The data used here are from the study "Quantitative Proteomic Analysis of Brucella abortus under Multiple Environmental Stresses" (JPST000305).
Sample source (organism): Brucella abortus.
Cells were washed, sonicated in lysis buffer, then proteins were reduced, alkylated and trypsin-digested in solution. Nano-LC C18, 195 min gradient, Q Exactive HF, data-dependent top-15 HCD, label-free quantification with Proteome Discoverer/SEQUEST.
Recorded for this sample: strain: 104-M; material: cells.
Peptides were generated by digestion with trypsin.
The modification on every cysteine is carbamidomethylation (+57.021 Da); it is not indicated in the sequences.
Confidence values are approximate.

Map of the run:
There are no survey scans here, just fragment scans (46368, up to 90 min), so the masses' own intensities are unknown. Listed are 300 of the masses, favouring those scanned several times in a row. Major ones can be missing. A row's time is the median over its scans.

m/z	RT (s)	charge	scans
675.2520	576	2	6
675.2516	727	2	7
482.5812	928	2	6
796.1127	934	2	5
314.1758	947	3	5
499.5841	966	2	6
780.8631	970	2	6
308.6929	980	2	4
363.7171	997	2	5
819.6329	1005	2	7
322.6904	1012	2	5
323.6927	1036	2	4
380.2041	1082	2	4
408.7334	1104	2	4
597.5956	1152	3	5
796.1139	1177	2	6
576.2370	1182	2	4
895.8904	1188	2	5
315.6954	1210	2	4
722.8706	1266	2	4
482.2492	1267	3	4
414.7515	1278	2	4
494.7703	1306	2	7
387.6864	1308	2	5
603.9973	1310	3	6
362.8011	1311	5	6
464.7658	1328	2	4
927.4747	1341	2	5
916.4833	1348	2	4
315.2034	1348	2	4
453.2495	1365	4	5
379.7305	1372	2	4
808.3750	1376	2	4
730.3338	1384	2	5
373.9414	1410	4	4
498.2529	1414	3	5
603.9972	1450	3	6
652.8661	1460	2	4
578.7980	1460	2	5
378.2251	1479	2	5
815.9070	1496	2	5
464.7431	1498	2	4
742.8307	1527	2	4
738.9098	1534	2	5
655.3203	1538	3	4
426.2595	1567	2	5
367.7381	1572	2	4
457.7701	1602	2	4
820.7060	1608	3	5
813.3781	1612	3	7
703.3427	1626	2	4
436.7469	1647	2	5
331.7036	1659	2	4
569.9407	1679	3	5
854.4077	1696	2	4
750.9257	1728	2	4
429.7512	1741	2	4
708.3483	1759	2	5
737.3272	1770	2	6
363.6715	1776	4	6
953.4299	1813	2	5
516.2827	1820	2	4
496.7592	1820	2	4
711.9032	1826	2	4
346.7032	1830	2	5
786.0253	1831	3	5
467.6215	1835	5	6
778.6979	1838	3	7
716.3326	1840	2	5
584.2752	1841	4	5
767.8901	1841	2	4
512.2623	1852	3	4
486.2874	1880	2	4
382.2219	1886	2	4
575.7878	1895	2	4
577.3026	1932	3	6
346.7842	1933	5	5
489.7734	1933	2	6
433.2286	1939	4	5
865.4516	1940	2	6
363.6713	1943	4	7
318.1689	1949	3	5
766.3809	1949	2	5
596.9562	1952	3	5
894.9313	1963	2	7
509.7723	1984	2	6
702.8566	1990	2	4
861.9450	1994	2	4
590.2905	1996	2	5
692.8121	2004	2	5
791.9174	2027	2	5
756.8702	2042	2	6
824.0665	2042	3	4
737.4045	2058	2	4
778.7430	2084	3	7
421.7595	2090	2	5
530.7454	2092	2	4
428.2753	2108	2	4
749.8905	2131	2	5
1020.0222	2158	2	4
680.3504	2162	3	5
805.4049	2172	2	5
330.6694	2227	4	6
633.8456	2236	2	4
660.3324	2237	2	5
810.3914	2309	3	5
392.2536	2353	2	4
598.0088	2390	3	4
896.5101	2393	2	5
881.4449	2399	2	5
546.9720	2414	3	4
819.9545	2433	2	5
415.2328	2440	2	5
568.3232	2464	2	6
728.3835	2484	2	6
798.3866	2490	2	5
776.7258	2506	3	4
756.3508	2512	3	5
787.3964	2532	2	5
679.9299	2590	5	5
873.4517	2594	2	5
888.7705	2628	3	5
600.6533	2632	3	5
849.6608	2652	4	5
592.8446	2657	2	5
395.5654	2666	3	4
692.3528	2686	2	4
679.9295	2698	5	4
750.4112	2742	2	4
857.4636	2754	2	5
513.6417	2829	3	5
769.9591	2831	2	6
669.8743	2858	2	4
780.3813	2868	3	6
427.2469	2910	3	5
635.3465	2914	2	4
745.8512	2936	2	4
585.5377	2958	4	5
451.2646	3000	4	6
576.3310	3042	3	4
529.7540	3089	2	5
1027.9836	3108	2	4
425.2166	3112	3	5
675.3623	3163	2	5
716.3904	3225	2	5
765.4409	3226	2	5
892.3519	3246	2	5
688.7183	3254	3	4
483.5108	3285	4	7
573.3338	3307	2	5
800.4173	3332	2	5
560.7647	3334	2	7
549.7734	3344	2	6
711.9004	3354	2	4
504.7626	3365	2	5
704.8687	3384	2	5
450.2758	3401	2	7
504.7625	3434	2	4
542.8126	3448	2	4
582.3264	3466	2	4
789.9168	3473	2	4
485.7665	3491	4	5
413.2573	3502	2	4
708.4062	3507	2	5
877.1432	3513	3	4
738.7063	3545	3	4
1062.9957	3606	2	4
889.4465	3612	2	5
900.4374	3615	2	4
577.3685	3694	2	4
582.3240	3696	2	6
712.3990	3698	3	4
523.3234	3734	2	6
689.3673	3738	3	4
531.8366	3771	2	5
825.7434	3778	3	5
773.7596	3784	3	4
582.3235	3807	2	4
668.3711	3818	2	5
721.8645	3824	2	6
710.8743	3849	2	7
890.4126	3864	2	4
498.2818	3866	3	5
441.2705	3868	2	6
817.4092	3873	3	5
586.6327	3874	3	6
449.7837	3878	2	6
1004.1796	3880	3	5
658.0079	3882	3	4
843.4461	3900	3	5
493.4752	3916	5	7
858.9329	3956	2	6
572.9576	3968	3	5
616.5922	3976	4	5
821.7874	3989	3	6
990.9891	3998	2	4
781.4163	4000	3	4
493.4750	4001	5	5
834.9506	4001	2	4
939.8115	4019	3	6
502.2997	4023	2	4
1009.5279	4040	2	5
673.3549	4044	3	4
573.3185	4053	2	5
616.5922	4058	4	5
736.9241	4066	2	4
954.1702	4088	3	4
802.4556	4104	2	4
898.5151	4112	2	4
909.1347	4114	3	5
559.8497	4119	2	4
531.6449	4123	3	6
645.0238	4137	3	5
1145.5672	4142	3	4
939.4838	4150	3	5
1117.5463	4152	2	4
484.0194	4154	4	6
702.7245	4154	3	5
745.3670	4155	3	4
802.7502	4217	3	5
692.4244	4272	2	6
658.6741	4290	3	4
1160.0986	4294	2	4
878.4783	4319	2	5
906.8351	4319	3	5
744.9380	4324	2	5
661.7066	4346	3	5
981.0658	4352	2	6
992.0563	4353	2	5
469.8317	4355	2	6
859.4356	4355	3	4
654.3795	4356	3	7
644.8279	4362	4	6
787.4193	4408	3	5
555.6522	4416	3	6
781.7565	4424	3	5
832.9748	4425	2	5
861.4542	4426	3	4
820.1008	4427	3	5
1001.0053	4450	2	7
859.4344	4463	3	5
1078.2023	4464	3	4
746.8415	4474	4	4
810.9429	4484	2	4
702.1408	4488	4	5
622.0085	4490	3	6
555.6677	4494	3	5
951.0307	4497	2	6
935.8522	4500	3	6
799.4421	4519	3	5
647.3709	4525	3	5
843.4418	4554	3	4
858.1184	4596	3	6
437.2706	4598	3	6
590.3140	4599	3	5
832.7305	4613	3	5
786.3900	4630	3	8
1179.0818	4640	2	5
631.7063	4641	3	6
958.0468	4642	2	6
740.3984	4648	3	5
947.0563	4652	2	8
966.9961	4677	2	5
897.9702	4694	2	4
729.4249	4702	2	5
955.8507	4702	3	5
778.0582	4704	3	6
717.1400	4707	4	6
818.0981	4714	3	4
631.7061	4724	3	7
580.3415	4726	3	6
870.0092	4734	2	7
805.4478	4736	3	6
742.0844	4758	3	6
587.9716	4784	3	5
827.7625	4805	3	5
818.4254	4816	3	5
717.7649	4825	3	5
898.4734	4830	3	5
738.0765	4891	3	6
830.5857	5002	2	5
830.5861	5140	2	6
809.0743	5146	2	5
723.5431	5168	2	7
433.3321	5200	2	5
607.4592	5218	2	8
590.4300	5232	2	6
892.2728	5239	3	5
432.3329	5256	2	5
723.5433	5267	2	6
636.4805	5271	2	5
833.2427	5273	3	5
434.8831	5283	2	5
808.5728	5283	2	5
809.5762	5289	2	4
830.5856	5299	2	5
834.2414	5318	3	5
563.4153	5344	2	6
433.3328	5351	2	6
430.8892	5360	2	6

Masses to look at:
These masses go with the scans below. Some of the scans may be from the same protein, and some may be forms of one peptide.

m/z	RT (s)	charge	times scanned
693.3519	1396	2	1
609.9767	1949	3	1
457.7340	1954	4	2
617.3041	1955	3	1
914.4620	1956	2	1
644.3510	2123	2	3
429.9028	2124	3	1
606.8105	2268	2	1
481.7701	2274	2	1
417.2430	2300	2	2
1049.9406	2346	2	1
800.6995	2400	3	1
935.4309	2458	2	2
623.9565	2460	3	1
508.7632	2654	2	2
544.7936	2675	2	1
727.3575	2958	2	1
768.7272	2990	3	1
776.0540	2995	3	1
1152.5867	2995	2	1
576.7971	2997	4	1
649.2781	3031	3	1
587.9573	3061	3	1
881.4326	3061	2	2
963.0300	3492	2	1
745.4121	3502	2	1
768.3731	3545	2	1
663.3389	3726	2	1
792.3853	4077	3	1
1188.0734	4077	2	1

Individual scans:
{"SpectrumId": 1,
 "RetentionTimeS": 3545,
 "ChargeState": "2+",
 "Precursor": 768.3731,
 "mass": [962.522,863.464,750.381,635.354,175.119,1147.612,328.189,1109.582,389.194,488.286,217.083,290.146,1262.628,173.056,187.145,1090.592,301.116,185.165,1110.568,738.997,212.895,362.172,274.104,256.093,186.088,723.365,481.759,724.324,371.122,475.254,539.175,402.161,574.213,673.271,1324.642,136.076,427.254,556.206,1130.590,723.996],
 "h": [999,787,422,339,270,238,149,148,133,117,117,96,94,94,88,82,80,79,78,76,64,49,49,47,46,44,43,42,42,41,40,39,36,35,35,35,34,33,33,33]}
Putative peptide: GDTDGQVIDFVVDR (99%)
Protein: Cytochrome c-type biogenesis protein (ccmh, Q57ED0)
Assigned peaks: y8 at 962.522; y7 at 863.464; y6 at 750.381; y5 at 635.354; y1 at 175.119; y10 at 1147.612; VID internal at 328.189; y4 at 488.286; DT internal at 217.083; y2 at 290.146; y11 at 1262.628; b2 at 173.056; y9 at 1090.592; DGQ internal at 301.116; DFV internal at 362.172; b3 at 274.104; b3-H2O at 256.093; GQ internal at 186.088; b4-H2O at 371.122; VIDF internal at 475.254; TDGQ internal at 402.161; b6 at 574.213; b6-H2O at 556.206; y10-NH3 at 1130.590

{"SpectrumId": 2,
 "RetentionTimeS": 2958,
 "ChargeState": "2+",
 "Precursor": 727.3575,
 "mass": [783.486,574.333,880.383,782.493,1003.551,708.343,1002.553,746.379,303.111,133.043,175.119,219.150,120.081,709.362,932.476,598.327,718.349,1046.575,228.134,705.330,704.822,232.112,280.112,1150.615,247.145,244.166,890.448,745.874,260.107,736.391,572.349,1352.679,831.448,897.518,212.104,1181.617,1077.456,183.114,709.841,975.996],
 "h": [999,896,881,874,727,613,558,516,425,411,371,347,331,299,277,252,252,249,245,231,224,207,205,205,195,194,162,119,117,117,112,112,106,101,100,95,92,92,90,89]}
Putative peptide: FVIGGPDGDAGLTGR, carrying a sodium ion in place of a proton (+21.982 Da) at an undetermined site (40%)
Protein: Methionine adenosyltransferase (metK, Q57AA5), if the peptide is right
Assigned peaks: y6 at 574.333; b9 at 880.383; y8 at 746.379; y1 at 175.119; a2 at 219.150; Imm-F at 120.081; p-H2O^2 at 718.349; IGG internal at 228.134; b2 at 247.145; GGP internal at 212.104; y12-NH3 at 1077.456

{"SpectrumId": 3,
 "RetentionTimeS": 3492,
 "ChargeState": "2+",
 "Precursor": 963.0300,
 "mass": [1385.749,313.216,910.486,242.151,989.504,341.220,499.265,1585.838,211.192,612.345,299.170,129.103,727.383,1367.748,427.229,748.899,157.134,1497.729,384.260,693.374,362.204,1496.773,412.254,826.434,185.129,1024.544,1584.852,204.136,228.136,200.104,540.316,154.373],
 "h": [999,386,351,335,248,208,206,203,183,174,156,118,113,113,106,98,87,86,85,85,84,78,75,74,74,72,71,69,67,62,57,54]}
Putative peptide: AIGVAQPLSVYVDLHGTGK (99%)
Protein: Methionine adenosyltransferase (metK, Q57AA5)
Assigned peaks: y13 at 1385.749; b3 at 242.151; y9 at 989.504; b4 at 341.220; y5 at 499.265; y6 at 612.345; VAQ internal at 299.170; y1-H2O at 129.103; y7 at 727.383; y13-H2O at 1367.748; y14-NH3^2 at 748.899; a2 at 157.134; a5 at 384.260; y13^2 at 693.374; y4 at 362.204; y14-NH3 at 1496.773; b5 at 412.254; y8 at 826.434; b2 at 185.129; y15 at 1584.852; y2 at 204.136; GVA internal at 228.136; AQ internal at 200.104; b6 at 540.316

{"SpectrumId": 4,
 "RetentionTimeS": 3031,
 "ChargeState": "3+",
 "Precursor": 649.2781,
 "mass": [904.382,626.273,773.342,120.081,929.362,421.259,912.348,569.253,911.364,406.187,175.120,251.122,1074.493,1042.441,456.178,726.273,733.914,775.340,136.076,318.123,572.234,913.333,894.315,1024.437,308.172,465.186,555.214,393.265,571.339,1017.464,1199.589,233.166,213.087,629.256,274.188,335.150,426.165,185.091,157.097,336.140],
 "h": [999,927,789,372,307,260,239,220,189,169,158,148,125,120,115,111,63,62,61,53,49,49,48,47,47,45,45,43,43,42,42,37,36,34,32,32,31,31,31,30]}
Putative peptide: QGEEGAGDQGIMFGYACR (99%)
Protein: Methionine adenosyltransferase (metK, Q57AA5)
Assigned peaks: y7 at 904.382; y5 at 626.273; y6 at 773.342; Imm-F at 120.081; b10 at 929.362; y4 at 569.253; y3 at 406.187; y1 at 175.120; y9 at 1074.493; b11 at 1042.441; b8-H2O at 726.273; Imm-Y at 136.076; y2-NH3 at 318.123; b6 at 572.234; b11-H2O at 1024.437; y8 at 1017.464; b7 at 629.256; y2 at 335.150; b4-H2O at 426.165; MFG internal at 336.140

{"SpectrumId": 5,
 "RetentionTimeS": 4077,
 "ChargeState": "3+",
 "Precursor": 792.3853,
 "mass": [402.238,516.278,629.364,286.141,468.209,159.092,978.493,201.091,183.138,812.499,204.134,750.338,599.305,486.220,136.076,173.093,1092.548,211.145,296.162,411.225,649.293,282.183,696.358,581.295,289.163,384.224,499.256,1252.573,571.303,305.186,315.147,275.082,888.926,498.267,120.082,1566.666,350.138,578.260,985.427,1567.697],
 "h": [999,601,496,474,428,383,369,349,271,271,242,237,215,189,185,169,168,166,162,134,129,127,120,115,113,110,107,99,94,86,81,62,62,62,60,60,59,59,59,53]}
Putative peptide: EALGDLPIAENCNWYINPTGK (99%)
Protein: Methionine adenosyltransferase (metK, Q57AA5)
Assigned peaks: y4 at 402.238; y5 at 516.278; y6 at 629.364; LGD internal at 286.141; b5-H2O at 468.209; Imm-W at 159.092; b2 at 201.091; y2 at 204.134; b6 at 599.305; b5 at 486.220; Imm-Y at 136.076; a2 at 173.093; y9 at 1092.548; LP internal at 211.145; b3-H2O at 296.162; PIAE internal at 411.225; PIA internal at 282.183; b7 at 696.358; b6-H2O at 581.295; y4-H2O at 384.224; y5-NH3 at 499.256; y10 at 1252.573; y3 at 305.186; NC internal at 275.082; y15^2 at 888.926; y5-H2O at 498.267

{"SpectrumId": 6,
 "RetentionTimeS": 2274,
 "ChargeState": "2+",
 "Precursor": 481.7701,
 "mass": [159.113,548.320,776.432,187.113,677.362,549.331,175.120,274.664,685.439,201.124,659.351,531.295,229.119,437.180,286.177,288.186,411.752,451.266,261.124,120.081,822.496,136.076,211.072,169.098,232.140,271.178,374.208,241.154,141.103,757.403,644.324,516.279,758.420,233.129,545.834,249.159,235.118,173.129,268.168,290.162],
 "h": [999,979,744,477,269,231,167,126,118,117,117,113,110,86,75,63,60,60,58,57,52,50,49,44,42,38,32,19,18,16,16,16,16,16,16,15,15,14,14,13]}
Putative peptide: SVVEPYIR (99%)
Protein: Methionine adenosyltransferase (metK, Q57AA5)
Assigned peaks: a2 at 159.113; y4 at 548.320; y6 at 776.432; y5 at 677.362; y1 at 175.120; y4^2 at 274.664; VE-CO internal at 201.124; y5-H2O at 659.351; y4-NH3 at 531.295; VE internal at 229.119; b3 at 286.177; y3 at 451.266; PY internal at 261.124; Imm-Y at 136.076; b2-H2O at 169.098; y2-NH3 at 271.178; PYI internal at 374.208; y6-H2O at 758.420; PY-CO internal at 233.129; b3-H2O at 268.168

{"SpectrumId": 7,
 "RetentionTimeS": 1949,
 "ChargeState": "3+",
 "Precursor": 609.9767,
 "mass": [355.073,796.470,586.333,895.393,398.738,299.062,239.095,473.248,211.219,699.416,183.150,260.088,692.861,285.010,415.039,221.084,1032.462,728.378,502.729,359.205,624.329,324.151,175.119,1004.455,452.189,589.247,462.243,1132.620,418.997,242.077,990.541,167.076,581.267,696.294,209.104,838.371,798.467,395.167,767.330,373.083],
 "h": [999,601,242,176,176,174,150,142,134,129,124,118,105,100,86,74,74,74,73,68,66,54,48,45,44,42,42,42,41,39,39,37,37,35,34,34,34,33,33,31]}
Putative peptide: DGSIAHDAAGHPLINPSR (99%)
Protein: Methionine adenosyltransferase (metK, Q57AA5)
Assigned peaks: y7 at 796.470; y5 at 586.333; b10 at 895.393; y7^2 at 398.738; y4 at 473.248; y6 at 699.416; b3 at 260.088; y13^2 at 692.861; y14^2 at 728.378; y3 at 359.205; y12^2 at 624.329; y1 at 175.119; y11 at 1132.620; b3-H2O at 242.077; y9 at 990.541; b6 at 581.267; b7 at 696.294; AH internal at 209.104; b9 at 838.371; AHDA internal at 395.167; b8 at 767.330

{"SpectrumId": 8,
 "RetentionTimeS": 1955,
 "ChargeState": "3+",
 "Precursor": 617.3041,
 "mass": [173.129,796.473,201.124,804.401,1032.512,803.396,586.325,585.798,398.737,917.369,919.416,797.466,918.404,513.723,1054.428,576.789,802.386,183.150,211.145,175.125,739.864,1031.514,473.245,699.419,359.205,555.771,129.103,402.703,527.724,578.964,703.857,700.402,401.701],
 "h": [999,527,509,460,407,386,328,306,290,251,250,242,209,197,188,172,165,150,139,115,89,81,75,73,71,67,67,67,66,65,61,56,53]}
Putative peptide: DGSIAHDAAGHPLINPSR plus a sodium ion in place of a proton (+21.982 Da), site not determined (40%)
Protein: Methionine adenosyltransferase (metK, Q57AA5), if the peptide is right
Assigned peaks: y7 at 796.473; y5 at 586.325; y7^2 at 398.737; b10 at 917.369; b11 at 1054.428; y4 at 473.245; y6 at 699.419; y3 at 359.205; b11^2 at 527.724; y17^3 at 578.964; y13^2 at 703.857

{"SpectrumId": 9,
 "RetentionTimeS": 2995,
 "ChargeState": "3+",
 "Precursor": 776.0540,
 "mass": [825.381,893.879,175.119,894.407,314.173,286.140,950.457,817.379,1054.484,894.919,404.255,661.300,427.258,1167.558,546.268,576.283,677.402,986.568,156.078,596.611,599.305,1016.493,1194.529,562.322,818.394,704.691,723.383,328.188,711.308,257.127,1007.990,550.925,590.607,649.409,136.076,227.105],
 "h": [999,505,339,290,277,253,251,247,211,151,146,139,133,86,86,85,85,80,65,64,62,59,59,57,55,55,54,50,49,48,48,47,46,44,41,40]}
Putative peptide: VDVLLHPQSADIAQGVDNAADR with a sodium ion in place of a proton (+21.982 Da); the site is not settled (40%)
Protein: Methionine adenosyltransferase (metK, Q57AA5), if the peptide is right
Assigned peaks: y16^2 at 825.381; y1 at 175.119; b3 at 314.173; y18^2 at 950.457; y8 at 817.379; y6 at 661.300; b4 at 427.258; y5 at 546.268; b6 at 677.402; b11^2 at 599.305; y10 at 1016.493; y20^3 at 704.691; DVL internal at 328.188; AQG internal at 257.127; a6 at 649.409

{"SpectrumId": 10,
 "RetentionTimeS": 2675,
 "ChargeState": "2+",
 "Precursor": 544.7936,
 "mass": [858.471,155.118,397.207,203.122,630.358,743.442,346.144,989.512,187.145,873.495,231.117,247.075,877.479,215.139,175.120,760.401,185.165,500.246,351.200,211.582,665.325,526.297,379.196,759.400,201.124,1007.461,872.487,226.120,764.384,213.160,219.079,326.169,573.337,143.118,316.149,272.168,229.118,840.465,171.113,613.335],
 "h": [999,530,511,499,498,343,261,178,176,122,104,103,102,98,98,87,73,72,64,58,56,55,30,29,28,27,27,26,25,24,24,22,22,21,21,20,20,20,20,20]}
Putative peptide: VMDLSPTGIR (99%)
Protein: Methionine adenosyltransferase (metK, Q57AA5)
Assigned peaks: y8 at 858.471; a2 at 203.122; y6 at 630.358; y7 at 743.442; b3 at 346.144; y9 at 989.512; b2 at 231.117; MD internal at 247.075; y1 at 175.120; y5-NH3 at 526.297; LS internal at 201.124; MD-CO internal at 219.079; GI-CO internal at 143.118; DLS internal at 316.149; y5^2 at 272.168; DL internal at 229.118; y8-H2O at 840.465; GI internal at 171.113; y6-NH3 at 613.335

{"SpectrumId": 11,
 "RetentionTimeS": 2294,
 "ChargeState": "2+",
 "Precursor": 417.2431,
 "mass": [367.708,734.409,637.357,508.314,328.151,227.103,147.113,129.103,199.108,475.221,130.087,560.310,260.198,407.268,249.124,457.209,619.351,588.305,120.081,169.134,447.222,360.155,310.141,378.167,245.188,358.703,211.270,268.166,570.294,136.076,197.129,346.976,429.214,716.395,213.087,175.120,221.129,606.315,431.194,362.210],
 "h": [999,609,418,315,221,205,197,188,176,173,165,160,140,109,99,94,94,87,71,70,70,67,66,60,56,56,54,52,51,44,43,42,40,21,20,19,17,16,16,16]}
Putative peptide: VPETFLK (99%)
Protein: Methionine adenosyltransferase (metK, Q57AA5)
Assigned peaks: y6^2 at 367.708; y6 at 734.409; y5 at 637.357; y4 at 508.314; PET internal at 328.151; PE internal at 227.103; y1 at 147.113; y1-H2O at 129.103; PE-CO internal at 199.108; PETF internal at 475.221; y1-NH3 at 130.087; y2 at 260.198; y3 at 407.268; TF internal at 249.124; y5-H2O at 619.351; PETFL internal at 588.305; Imm-F at 120.081; a2 at 169.134; ETF-H2O internal at 360.155; PET-H2O internal at 310.141; ETF internal at 378.167; y6-H2O^2 at 358.703; b2 at 197.129; y6-H2O at 716.395; TF-CO internal at 221.129; TFL internal at 362.210

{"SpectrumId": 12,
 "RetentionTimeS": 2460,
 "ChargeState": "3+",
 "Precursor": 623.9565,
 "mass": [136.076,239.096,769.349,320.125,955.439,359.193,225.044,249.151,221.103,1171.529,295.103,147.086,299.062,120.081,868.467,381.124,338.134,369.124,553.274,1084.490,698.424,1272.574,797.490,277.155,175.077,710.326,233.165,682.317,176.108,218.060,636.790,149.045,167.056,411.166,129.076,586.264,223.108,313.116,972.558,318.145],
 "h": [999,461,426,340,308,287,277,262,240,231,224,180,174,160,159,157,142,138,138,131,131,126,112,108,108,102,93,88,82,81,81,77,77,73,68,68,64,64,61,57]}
Putative peptide: SSYLFTSESVSEGHPDK (99%)
Protein: Methionine adenosyltransferase (metK, Q57AA5)
Assigned peaks: Imm-Y at 136.076; y7 at 769.349; b3-H2O at 320.125; y3 at 359.193; y11 at 1171.529; Imm-F at 120.081; b3 at 338.134; y5 at 553.274; y10 at 1084.490; y12 at 1272.574; YL internal at 277.155; y13^2 at 710.326; y6 at 682.317; y12^2 at 636.790; SEGH internal at 411.166; y11^2 at 586.264

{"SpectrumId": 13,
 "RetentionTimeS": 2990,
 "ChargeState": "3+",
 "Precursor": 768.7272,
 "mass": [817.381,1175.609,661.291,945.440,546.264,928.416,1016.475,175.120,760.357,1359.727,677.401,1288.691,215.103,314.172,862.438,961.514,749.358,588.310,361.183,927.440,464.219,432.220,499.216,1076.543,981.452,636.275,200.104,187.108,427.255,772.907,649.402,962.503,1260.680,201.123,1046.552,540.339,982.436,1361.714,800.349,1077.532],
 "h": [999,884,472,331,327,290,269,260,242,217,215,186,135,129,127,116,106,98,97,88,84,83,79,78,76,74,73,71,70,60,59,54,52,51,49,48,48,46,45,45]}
Putative peptide: VDVLLHPQSADIAQGVDNAADR (99%)
Protein: Methionine adenosyltransferase (metK, Q57AA5)
Assigned peaks: y8 at 817.381; b11 at 1175.609; y6 at 661.291; y9 at 945.440; y5 at 546.264; y9-NH3 at 928.416; y10 at 1016.475; y1 at 175.120; y7 at 760.357; b13 at 1359.727; b6 at 677.401; b12 at 1288.691; b2 at 215.103; b3 at 314.172; b11^2 at 588.310; y3 at 361.183; y9-H2O at 927.440; y9-H2O^2 at 464.219; y4 at 432.220; PQSAD internal at 499.216; AQ internal at 200.104; a2 at 187.108; b4 at 427.255; b15^2 at 772.907; a6 at 649.402; b5 at 540.339; y8-NH3 at 800.349

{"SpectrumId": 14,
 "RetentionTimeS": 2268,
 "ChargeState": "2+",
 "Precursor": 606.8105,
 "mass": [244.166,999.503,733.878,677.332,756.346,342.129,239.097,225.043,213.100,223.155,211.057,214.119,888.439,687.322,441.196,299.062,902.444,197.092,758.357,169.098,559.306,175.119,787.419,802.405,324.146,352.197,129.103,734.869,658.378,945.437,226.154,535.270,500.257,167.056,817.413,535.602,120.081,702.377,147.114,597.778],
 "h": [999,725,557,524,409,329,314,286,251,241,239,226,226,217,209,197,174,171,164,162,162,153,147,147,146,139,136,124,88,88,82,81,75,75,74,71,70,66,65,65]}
Putative peptide: VNPDEVLSDPK (99%)
Protein: Cytochrome c-type biogenesis protein (ccmh, Q57ED0)
Assigned peaks: y2 at 244.166; y9 at 999.503; PDE internal at 342.129; b2 at 214.119; PDEV internal at 441.196; y8 at 902.444; b2-NH3 at 197.092; y5 at 559.306; y7 at 787.419; y1-H2O at 129.103; y6 at 658.378; y2-H2O at 226.154; y9^2 at 500.257; y1 at 147.114

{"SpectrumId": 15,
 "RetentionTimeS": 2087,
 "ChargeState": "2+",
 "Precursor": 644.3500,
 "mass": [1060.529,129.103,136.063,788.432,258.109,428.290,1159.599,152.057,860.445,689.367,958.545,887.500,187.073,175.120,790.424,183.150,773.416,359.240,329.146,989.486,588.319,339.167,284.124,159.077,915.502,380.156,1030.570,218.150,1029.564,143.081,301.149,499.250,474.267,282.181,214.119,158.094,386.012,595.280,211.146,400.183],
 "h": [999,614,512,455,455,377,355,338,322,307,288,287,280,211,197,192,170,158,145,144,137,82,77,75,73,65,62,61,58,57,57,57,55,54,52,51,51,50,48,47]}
Putative peptide: KVAESAVEDALR (99%)
Protein: Methionine adenosyltransferase (metK, Q57AA5)
Assigned peaks: y10 at 1060.529; y11 at 1159.599; y8 at 860.445; y1 at 175.120; y7 at 773.416; y3 at 359.240; y9 at 989.486; y4 at 474.267; b3-NH3 at 282.181; y1-NH3 at 158.094; b2-NH3 at 211.146

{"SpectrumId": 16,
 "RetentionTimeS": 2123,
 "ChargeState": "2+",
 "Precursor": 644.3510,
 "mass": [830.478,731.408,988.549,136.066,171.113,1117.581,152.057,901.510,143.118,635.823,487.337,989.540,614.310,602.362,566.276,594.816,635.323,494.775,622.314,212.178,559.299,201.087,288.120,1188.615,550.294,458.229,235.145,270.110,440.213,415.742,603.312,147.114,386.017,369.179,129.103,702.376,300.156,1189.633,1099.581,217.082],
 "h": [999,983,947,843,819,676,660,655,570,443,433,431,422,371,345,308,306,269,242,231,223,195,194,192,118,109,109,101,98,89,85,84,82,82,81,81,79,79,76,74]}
Putative peptide: VAESAVEDALRK (99%)
Protein: Methionine adenosyltransferase (metK, Q57AA5)
Assigned peaks: y7 at 830.478; y6 at 731.408; y9 at 988.549; b2 at 171.113; y10 at 1117.581; y8 at 901.510; a2 at 143.118; y4 at 487.337; y5 at 602.362; y11^2 at 594.816; y9^2 at 494.775; y10^2 at 559.299; AE internal at 201.087; AES internal at 288.120; y11 at 1188.615; y10-H2O^2 at 550.294; b5 at 458.229; AES-H2O internal at 270.110; b5-H2O at 440.213; y7^2 at 415.742; y1 at 147.114; b4-H2O at 369.179; y1-H2O at 129.103; b3 at 300.156; y10-H2O at 1099.581; ES internal at 217.082

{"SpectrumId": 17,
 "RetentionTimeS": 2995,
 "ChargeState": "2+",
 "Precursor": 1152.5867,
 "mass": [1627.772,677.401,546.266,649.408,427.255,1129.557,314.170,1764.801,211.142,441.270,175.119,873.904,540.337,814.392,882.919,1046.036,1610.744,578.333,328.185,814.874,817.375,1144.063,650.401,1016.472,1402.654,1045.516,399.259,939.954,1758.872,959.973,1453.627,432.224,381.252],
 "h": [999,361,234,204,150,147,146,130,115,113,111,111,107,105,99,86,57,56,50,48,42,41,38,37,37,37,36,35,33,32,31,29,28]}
Same neutral mass as scan 13, in a different charge state and at about the same time. Recurring here: that scan's b4, b5, b6, y1, y4, y5, y8 and y10.
Putative peptide: VDVLLHPQSADIAQGVDNAADR (99%)
Protein: Methionine adenosyltransferase (metK, Q57AA5)
Assigned peaks: y16 at 1627.772; b6 at 677.401; y5 at 546.266; b4 at 427.255; y11 at 1129.557; b3 at 314.170; y17 at 1764.801; DVLL internal at 441.270; y1 at 175.119; y17-H2O^2 at 873.904; b5 at 540.337; y16^2 at 814.392; y17^2 at 882.919; y16-NH3 at 1610.744; DVL internal at 328.185; y8 at 817.375; p-NH3^2 at 1144.063; y10 at 1016.472; y14 at 1402.654; y20^2 at 1045.516; a4 at 399.259; b17 at 1758.872; y4 at 432.224

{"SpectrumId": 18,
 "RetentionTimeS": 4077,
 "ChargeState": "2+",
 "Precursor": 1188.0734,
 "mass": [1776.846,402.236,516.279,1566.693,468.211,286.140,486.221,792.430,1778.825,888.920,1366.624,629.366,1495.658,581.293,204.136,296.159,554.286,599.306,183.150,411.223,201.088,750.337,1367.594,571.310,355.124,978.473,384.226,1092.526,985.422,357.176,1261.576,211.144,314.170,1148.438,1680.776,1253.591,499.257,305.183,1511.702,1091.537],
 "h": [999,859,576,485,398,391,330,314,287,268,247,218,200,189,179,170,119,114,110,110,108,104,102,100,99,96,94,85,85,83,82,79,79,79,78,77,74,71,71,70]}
Same neutral mass as scan 5, at another charge and at about the same time. Recurring here: scan 5's b5, b6, y2, y3, y4, y5, y6 and y15^2.
Putative peptide: EALGDLPIAENCNWYINPTGK (99%)
Protein: Methionine adenosyltransferase (metK, Q57AA5)
Assigned peaks: y15 at 1776.846; y4 at 402.236; y5 at 516.279; y13 at 1566.693; b5-H2O at 468.211; LGD internal at 286.140; b5 at 486.221; y7 at 792.430; y15^2 at 888.920; y11 at 1366.624; y6 at 629.366; y12 at 1495.658; b6-H2O at 581.293; y2 at 204.136; b3-H2O at 296.159; b6 at 599.306; LP-CO internal at 183.150; PIAE internal at 411.223; b2 at 201.088; a6 at 571.310; y4-H2O at 384.226; ALGD internal at 357.176; LP internal at 211.144; b3 at 314.170; y5-NH3 at 499.257; y3 at 305.183

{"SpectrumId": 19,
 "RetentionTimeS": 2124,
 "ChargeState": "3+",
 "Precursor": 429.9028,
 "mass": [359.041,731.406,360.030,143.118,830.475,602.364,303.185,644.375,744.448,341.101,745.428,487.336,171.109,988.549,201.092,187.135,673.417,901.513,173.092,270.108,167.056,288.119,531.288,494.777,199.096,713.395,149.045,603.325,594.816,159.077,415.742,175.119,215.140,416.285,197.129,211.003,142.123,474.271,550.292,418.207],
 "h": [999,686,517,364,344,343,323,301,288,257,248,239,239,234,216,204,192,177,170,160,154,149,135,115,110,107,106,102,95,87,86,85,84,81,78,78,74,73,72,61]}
The same neutral mass as scan 16, in a different charge state and at about the same time. Shared peaks include scan 16's y5, y6, y7, y7^2, y8, y9, y9^2 and y11^2.
Putative peptide: VAESAVEDALRK (99%)
Protein: Methionine adenosyltransferase (metK, Q57AA5)
Assigned peaks: y6 at 731.406; a2 at 143.118; y7 at 830.475; y5 at 602.364; y4 at 487.336; y9 at 988.549; y8 at 901.513; AES-H2O internal at 270.108; AES internal at 288.119; y9^2 at 494.777; y6-H2O at 713.395; y11^2 at 594.816; y7^2 at 415.742; y10-H2O^2 at 550.292

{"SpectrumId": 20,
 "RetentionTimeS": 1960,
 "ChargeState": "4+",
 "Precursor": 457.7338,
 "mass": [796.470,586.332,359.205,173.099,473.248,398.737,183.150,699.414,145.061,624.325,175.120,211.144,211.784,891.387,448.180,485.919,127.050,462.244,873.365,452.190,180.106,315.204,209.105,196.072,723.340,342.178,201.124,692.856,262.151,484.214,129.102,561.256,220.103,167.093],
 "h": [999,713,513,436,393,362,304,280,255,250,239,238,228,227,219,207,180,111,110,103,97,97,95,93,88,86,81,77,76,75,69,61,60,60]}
The same neutral mass as scan 7, in a different charge state and at about the same time. The peaks in common include scan 7's y3, y4, y5, y6, y7, y7^2, y12^2 and y13^2.
Putative peptide: DGSIAHDAAGHPLINPSR (99%)
Protein: Methionine adenosyltransferase (metK, Q57AA5)
Assigned peaks: y7 at 796.470; y5 at 586.332; y3 at 359.205; y4 at 473.248; y7^2 at 398.737; PL-CO internal at 183.150; y6 at 699.414; a2 at 145.061; y12^2 at 624.325; y1 at 175.120; PL internal at 211.144; y14^3 at 485.919; y13^3 at 462.244; y3^2 at 180.106; AH internal at 209.105; y3-NH3 at 342.178; SI internal at 201.124; y13^2 at 692.856; y2 at 262.151

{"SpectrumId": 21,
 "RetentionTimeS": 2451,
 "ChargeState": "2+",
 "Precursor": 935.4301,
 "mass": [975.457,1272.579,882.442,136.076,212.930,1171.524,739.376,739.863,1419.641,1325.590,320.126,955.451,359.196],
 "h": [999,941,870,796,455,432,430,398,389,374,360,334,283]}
The same neutral mass as scan 12, in a different charge state and at about the same time. Shared peaks include that scan's y3, y11 and y12.
Putative peptide: SSYLFTSESVSEGHPDK (90%)
Protein: Methionine adenosyltransferase (metK, Q57AA5)
Assigned peaks: y12 at 1272.579; Imm-Y at 136.076; y11 at 1171.524; y13 at 1419.641; b3-H2O at 320.126; y9 at 955.451; y3 at 359.196

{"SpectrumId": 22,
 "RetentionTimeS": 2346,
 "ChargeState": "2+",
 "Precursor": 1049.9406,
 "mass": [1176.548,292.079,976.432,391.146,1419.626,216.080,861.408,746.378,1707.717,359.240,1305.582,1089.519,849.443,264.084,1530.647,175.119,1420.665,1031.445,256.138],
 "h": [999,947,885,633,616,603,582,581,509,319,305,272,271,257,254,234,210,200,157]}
Putative peptide: CMVCQNESIDDSNADLAR as its M+1 isotope (99%)
Protein: Cytochrome c-type biogenesis protein (ccmh, Q57ED0)
Assigned peaks: y11 at 1176.548; b2 at 292.079; y9 at 976.432; b3 at 391.146; y13 at 1419.626; y8 at 861.408; y7 at 746.378; y15 at 1707.717; y3 at 359.240; y12 at 1305.582; y10 at 1089.519; a2 at 264.084; y14-NH3 at 1530.647; y1 at 175.119

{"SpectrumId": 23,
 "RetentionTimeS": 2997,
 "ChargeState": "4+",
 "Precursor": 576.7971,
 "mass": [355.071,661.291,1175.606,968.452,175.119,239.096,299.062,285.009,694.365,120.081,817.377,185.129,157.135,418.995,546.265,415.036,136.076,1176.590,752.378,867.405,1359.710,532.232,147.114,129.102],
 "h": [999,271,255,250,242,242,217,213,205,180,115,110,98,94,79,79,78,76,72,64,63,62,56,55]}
Same neutral mass as scan 17, at another charge and at about the same time. Recurring here: that scan's y1, y5 and y8.
Putative peptide: VDVLLHPQSADIAQGVDNAADR (90%)
Protein: Methionine adenosyltransferase (metK, Q57AA5)
Assigned peaks: y6 at 661.291; b11 at 1175.606; y1 at 175.119; y8 at 817.377; y5 at 546.265

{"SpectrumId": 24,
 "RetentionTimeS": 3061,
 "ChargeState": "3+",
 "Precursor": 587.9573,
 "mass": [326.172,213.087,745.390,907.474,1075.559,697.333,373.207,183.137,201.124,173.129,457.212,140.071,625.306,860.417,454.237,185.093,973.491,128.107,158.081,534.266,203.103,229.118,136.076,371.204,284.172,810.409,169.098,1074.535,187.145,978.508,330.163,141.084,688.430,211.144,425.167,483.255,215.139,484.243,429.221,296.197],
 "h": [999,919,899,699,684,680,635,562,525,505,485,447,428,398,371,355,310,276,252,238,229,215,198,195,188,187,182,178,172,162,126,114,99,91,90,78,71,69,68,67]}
Putative peptide: ETPDLMPAPIYYSHK (99%)
Protein: Methionine adenosyltransferase (metK, Q57AA5)
Assigned peaks: PDL internal at 326.172; b2-H2O at 213.087; y7 at 907.474; y9 at 1075.559; y5 at 697.333; PDLM internal at 457.212; PDLMPA internal at 625.306; y7^2 at 454.237; y4 at 534.266; a2 at 203.103; Imm-Y at 136.076; y3 at 371.204; y2 at 284.172; y6 at 810.409; y8 at 978.508; b4-H2O at 425.167

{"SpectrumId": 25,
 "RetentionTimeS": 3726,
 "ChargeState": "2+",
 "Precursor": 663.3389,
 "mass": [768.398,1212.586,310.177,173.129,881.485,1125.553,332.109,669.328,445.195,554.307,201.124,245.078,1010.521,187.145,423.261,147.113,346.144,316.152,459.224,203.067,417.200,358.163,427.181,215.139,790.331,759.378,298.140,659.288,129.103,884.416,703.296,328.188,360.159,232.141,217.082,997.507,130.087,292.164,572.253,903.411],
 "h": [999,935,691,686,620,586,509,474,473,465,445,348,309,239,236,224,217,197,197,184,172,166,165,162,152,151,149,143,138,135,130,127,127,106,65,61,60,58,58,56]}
Putative peptide: ISDEIVDMIYK (99%)
Protein: Methionine adenosyltransferase (metK, Q57AA5)
Assigned peaks: y6 at 768.398; y10 at 1212.586; y2 at 310.177; a2 at 173.129; y7 at 881.485; y9 at 1125.553; SDE internal at 332.109; y5 at 669.328; b4 at 445.195; y4 at 554.307; b2 at 201.124; DE internal at 245.078; y8 at 1010.521; y3 at 423.261; y1 at 147.113; VDM internal at 346.144; b3 at 316.152; SD internal at 203.067; a4 at 417.200; DEI internal at 358.163; b4-H2O at 427.181; b3-H2O at 298.140; y1-H2O at 129.103; IVD internal at 328.188; DMI internal at 360.159; DE-CO internal at 217.082; y1-NH3 at 130.087; y2-H2O at 292.164; b8 at 903.411

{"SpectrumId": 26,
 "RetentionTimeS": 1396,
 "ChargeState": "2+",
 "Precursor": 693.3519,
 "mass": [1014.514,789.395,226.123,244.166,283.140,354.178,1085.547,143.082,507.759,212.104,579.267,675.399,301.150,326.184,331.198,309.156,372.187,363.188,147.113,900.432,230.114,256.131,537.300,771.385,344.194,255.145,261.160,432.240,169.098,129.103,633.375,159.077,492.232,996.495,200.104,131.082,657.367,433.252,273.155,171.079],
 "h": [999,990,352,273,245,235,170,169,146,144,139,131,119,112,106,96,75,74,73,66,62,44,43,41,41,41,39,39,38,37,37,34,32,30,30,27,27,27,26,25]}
Putative peptide: AAGTAPQPLSESEK (99%)
Protein: Cytochrome c-type biogenesis protein (ccmh, Q57ED0)
Assigned peaks: y9 at 1014.514; y7 at 789.395; b4-H2O at 283.140; b5-H2O at 354.178; y10 at 1085.547; b2 at 143.082; y9^2 at 507.759; AGT-H2O internal at 212.104; y5 at 579.267; b4 at 301.150; b5 at 372.187; y3 at 363.188; y1 at 147.113; y8-NH3 at 900.432; AGT internal at 230.114; y7-H2O at 771.385; a5 at 344.194; AP internal at 169.098; y1-H2O at 129.103; GT internal at 159.077; y4 at 492.232; y9-H2O at 996.495; b3 at 200.104; GT-CO internal at 131.082; a4 at 273.155

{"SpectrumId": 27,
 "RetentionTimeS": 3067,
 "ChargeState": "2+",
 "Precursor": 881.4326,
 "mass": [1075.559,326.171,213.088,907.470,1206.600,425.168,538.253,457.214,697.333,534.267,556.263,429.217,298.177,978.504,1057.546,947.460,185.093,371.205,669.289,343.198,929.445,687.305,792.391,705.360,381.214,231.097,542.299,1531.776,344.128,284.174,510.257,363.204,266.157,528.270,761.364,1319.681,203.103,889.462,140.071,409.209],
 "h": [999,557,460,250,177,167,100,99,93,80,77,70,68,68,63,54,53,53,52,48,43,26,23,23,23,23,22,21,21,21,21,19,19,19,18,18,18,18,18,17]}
The same neutral mass as scan 24, at another charge and at about the same time. The peaks in common include that scan's y2, y3, y4, y5, y7, y8 and y9.
Putative peptide: ETPDLMPAPIYYSHK (99%)
Protein: Methionine adenosyltransferase (metK, Q57AA5)
Assigned peaks: y9 at 1075.559; PDL internal at 326.171; b2-H2O at 213.088; y7 at 907.470; y10 at 1206.600; b4-H2O at 425.168; b5-H2O at 538.253; PDLM internal at 457.214; y5 at 697.333; y4 at 534.267; b5 at 556.263; y8 at 978.504; y9-H2O at 1057.546; y3 at 371.205; b6-H2O at 669.289; b6 at 687.305; PAPIYY internal at 705.360; b2 at 231.097; PAPIY internal at 542.299; y13 at 1531.776; y2 at 284.174; a5 at 528.270; PIYYSH internal at 761.364; y11 at 1319.681; a2 at 203.103; y7-H2O at 889.462

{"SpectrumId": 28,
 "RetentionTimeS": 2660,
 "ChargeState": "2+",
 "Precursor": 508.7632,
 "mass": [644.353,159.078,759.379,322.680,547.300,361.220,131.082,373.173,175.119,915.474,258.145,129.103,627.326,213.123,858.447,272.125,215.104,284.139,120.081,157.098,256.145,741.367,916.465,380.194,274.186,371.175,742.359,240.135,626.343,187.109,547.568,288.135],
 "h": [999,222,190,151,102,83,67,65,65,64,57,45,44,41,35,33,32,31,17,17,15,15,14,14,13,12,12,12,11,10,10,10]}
Putative peptide: TGVDPWSVR (99%)
Protein: Methionine adenosyltransferase (metK, Q57AA5)
Assigned peaks: y5 at 644.353; b2 at 159.078; y6 at 759.379; y5^2 at 322.680; y4 at 547.300; y3 at 361.220; a2 at 131.082; b4 at 373.173; y1 at 175.119; y8 at 915.474; b3 at 258.145; GV-CO internal at 129.103; y5-NH3 at 627.326; y7 at 858.447; GVD internal at 272.125; VD internal at 215.104; PW internal at 284.139; GV internal at 157.098; PW-CO internal at 256.145; y6-H2O at 741.367; y6^2 at 380.194; y2 at 274.186; PWS internal at 371.175; y6-NH3 at 742.359; b3-H2O at 240.135; y5-H2O at 626.343; SV internal at 187.109

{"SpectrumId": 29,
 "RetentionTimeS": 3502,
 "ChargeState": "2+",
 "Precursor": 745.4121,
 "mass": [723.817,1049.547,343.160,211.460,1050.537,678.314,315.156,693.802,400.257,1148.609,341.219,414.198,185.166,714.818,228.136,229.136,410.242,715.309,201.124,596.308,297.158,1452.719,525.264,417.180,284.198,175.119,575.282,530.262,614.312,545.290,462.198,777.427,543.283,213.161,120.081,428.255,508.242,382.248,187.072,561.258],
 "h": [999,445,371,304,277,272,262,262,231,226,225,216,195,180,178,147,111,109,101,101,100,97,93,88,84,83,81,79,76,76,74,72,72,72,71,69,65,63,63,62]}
Putative peptide: none found

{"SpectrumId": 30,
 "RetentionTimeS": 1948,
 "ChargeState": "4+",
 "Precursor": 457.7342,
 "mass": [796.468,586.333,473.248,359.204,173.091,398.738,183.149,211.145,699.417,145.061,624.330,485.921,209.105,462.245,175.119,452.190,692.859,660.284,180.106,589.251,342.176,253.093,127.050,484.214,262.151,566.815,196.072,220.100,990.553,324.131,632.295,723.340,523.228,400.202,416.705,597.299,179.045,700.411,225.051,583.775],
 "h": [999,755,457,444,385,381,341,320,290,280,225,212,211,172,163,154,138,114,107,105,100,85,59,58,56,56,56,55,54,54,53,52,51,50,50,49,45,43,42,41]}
Same neutral mass as scan 7, at another charge and at about the same time. Shared peaks include scan 7's y4, y5, y6, y7, y7^2, y9, y12^2 and y13^2.
Putative peptide: DGSIAHDAAGHPLINPSR (99%)
Protein: Methionine adenosyltransferase (metK, Q57AA5)
Assigned peaks: y7 at 796.468; y5 at 586.333; y4 at 473.248; y3 at 359.204; y7^2 at 398.738; PL-CO internal at 183.149; PL internal at 211.145; y6 at 699.417; a2 at 145.061; y12^2 at 624.330; y14^3 at 485.921; AH internal at 209.105; y13^3 at 462.245; y1 at 175.119; y13^2 at 692.859; y3^2 at 180.106; y3-NH3 at 342.176; HD internal at 253.093; y2 at 262.151; y11^2 at 566.815; y9 at 990.553; AHD internal at 324.131

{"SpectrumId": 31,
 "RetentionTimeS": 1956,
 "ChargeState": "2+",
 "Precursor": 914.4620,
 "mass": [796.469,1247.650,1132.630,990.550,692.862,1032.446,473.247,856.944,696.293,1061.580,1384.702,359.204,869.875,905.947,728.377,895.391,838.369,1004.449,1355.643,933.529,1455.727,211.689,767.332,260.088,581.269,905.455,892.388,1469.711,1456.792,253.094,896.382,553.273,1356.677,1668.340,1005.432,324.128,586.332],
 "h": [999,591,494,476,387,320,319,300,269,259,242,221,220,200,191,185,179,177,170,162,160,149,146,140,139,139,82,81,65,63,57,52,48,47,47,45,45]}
Same neutral mass as scan 7, at another charge and at about the same time. Recurring here: scan 7's y3, y4, y5, y7, y9, y11, y13^2 and y14^2.
Putative peptide: DGSIAHDAAGHPLINPSR (99%)
Protein: Methionine adenosyltransferase (metK, Q57AA5)
Assigned peaks: y7 at 796.469; y12 at 1247.650; y11 at 1132.630; y9 at 990.550; y13^2 at 692.862; b11 at 1032.446; y4 at 473.247; y17^2 at 856.944; b7 at 696.293; y10 at 1061.580; y13 at 1384.702; y3 at 359.204; p-NH3^2 at 905.947; y14^2 at 728.377; b10 at 895.391; b9 at 838.369; a11 at 1004.449; y8 at 933.529; b8 at 767.332; b3 at 260.088; b6 at 581.269; p-H2O^2 at 905.455; b15 at 1469.711; HD internal at 253.094; a6 at 553.273; AHD internal at 324.128; y5 at 586.332

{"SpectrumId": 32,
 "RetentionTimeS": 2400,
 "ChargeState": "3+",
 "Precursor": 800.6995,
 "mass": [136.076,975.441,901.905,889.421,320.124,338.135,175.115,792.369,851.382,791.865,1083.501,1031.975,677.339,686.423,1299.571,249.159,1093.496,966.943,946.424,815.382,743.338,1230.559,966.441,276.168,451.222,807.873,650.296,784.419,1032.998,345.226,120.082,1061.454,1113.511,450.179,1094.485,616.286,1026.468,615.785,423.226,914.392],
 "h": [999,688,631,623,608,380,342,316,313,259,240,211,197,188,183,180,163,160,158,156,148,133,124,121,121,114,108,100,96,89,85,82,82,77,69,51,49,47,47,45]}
Against scan 12, the neutral mass is about 530.23 Da heavier. Recurring here: that scan's b3. Moved by the same mass, divided by the ion's charge: that scan's y3 to 889.421 (y7 here), y5 to 1083.501 (y9 here), y7 to 1299.571 (y11 here), y11^2 to 851.382 (y15^2 here), y12^2 to 901.905 (y16^2 here).
Putative peptide: SSYLFTSESVSEGHPDKVCDR (99%)
Protein: Methionine adenosyltransferase (metK, Q57AA5)
Assigned peaks: Imm-Y at 136.076; y17^2 at 975.441; y16^2 at 901.905; y7 at 889.421; b3-H2O at 320.124; b3 at 338.135; y6 at 792.369; y15^2 at 851.382; y9 at 1083.501; y18^2 at 1031.975; y5 at 677.339; y11 at 1299.571; b18-H2O^2 at 966.943; y13^2 at 743.338; y17-H2O^2 at 966.441; b4 at 451.222; y14^2 at 807.873; y11^2 at 650.296; Imm-F at 120.082; y19^2 at 1113.511; y3 at 450.179; y8 at 1026.468; a4 at 423.226

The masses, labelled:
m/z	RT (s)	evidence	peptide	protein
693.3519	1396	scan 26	AAGTAPQPLSESEK	ccmh
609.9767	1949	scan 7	DGSIAHDAAGHPLINPSR	metK
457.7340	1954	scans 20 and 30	DGSIAHDAAGHPLINPSR	metK
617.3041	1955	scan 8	DGSIAHDAAGHPLINPSR, carrying a sodium ion in place of a proton (+21.982 Da) at an undetermined site (only a guess)	metK, if the peptide is right
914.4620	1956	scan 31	DGSIAHDAAGHPLINPSR	metK
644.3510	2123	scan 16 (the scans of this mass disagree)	VAESAVEDALRK	metK
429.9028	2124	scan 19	VAESAVEDALRK	metK
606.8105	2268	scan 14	VNPDEVLSDPK	ccmh
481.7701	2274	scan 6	SVVEPYIR	metK
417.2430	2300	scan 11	VPETFLK	metK
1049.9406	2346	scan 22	CMVCQNESIDDSNADLAR as its M+1 isotope	ccmh
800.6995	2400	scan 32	SSYLFTSESVSEGHPDKVCDR	metK
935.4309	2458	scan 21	SSYLFTSESVSEGHPDK	metK
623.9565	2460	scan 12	SSYLFTSESVSEGHPDK	metK
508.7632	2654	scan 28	TGVDPWSVR	metK
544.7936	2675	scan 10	VMDLSPTGIR	metK
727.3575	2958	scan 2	FVIGGPDGDAGLTGR with a sodium ion in place of a proton (+21.982 Da) (unlocalised) (only a guess)	metK, if the peptide is right
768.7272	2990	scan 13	VDVLLHPQSADIAQGVDNAADR	metK
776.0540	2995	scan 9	VDVLLHPQSADIAQGVDNAADR with a sodium ion in place of a proton (+21.982 Da) (unlocalised) (only a guess)	metK, if the peptide is right
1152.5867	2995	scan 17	VDVLLHPQSADIAQGVDNAADR	metK
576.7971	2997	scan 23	VDVLLHPQSADIAQGVDNAADR	metK
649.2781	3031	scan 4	QGEEGAGDQGIMFGYACR	metK
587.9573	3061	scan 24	ETPDLMPAPIYYSHK	metK
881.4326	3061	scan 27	ETPDLMPAPIYYSHK	metK
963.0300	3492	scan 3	AIGVAQPLSVYVDLHGTGK	metK
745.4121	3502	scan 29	unknown	-
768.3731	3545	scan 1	GDTDGQVIDFVVDR	ccmh
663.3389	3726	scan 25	ISDEIVDMIYK	metK
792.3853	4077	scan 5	EALGDLPIAENCNWYINPTGK	metK
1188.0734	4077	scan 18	EALGDLPIAENCNWYINPTGK	metK

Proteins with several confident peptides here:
- Scans 1, 14, 22 and 26: 4 peptides of Cytochrome c-type biogenesis protein (ccmh, Q57ED0). These scans cover residues 26-36, 50-67, 80-93 and 135-148 of its 158 residues.
- Scans 3, 4, 5, 6, 7, 10, 11, 12, 13, 15, 16, 17, 18, 19, 20, 21, 23, 24, 25, 27, 28, 30, 31 and 32: 15 peptides of Methionine adenosyltransferase (metK, Q57AA5). These scans cover residues 4-35, 40-48, 68-74, 78-95, 121-175, 235-263 and 335-375 of its 421 residues. Scans 2, 8 and 9 may belong here too.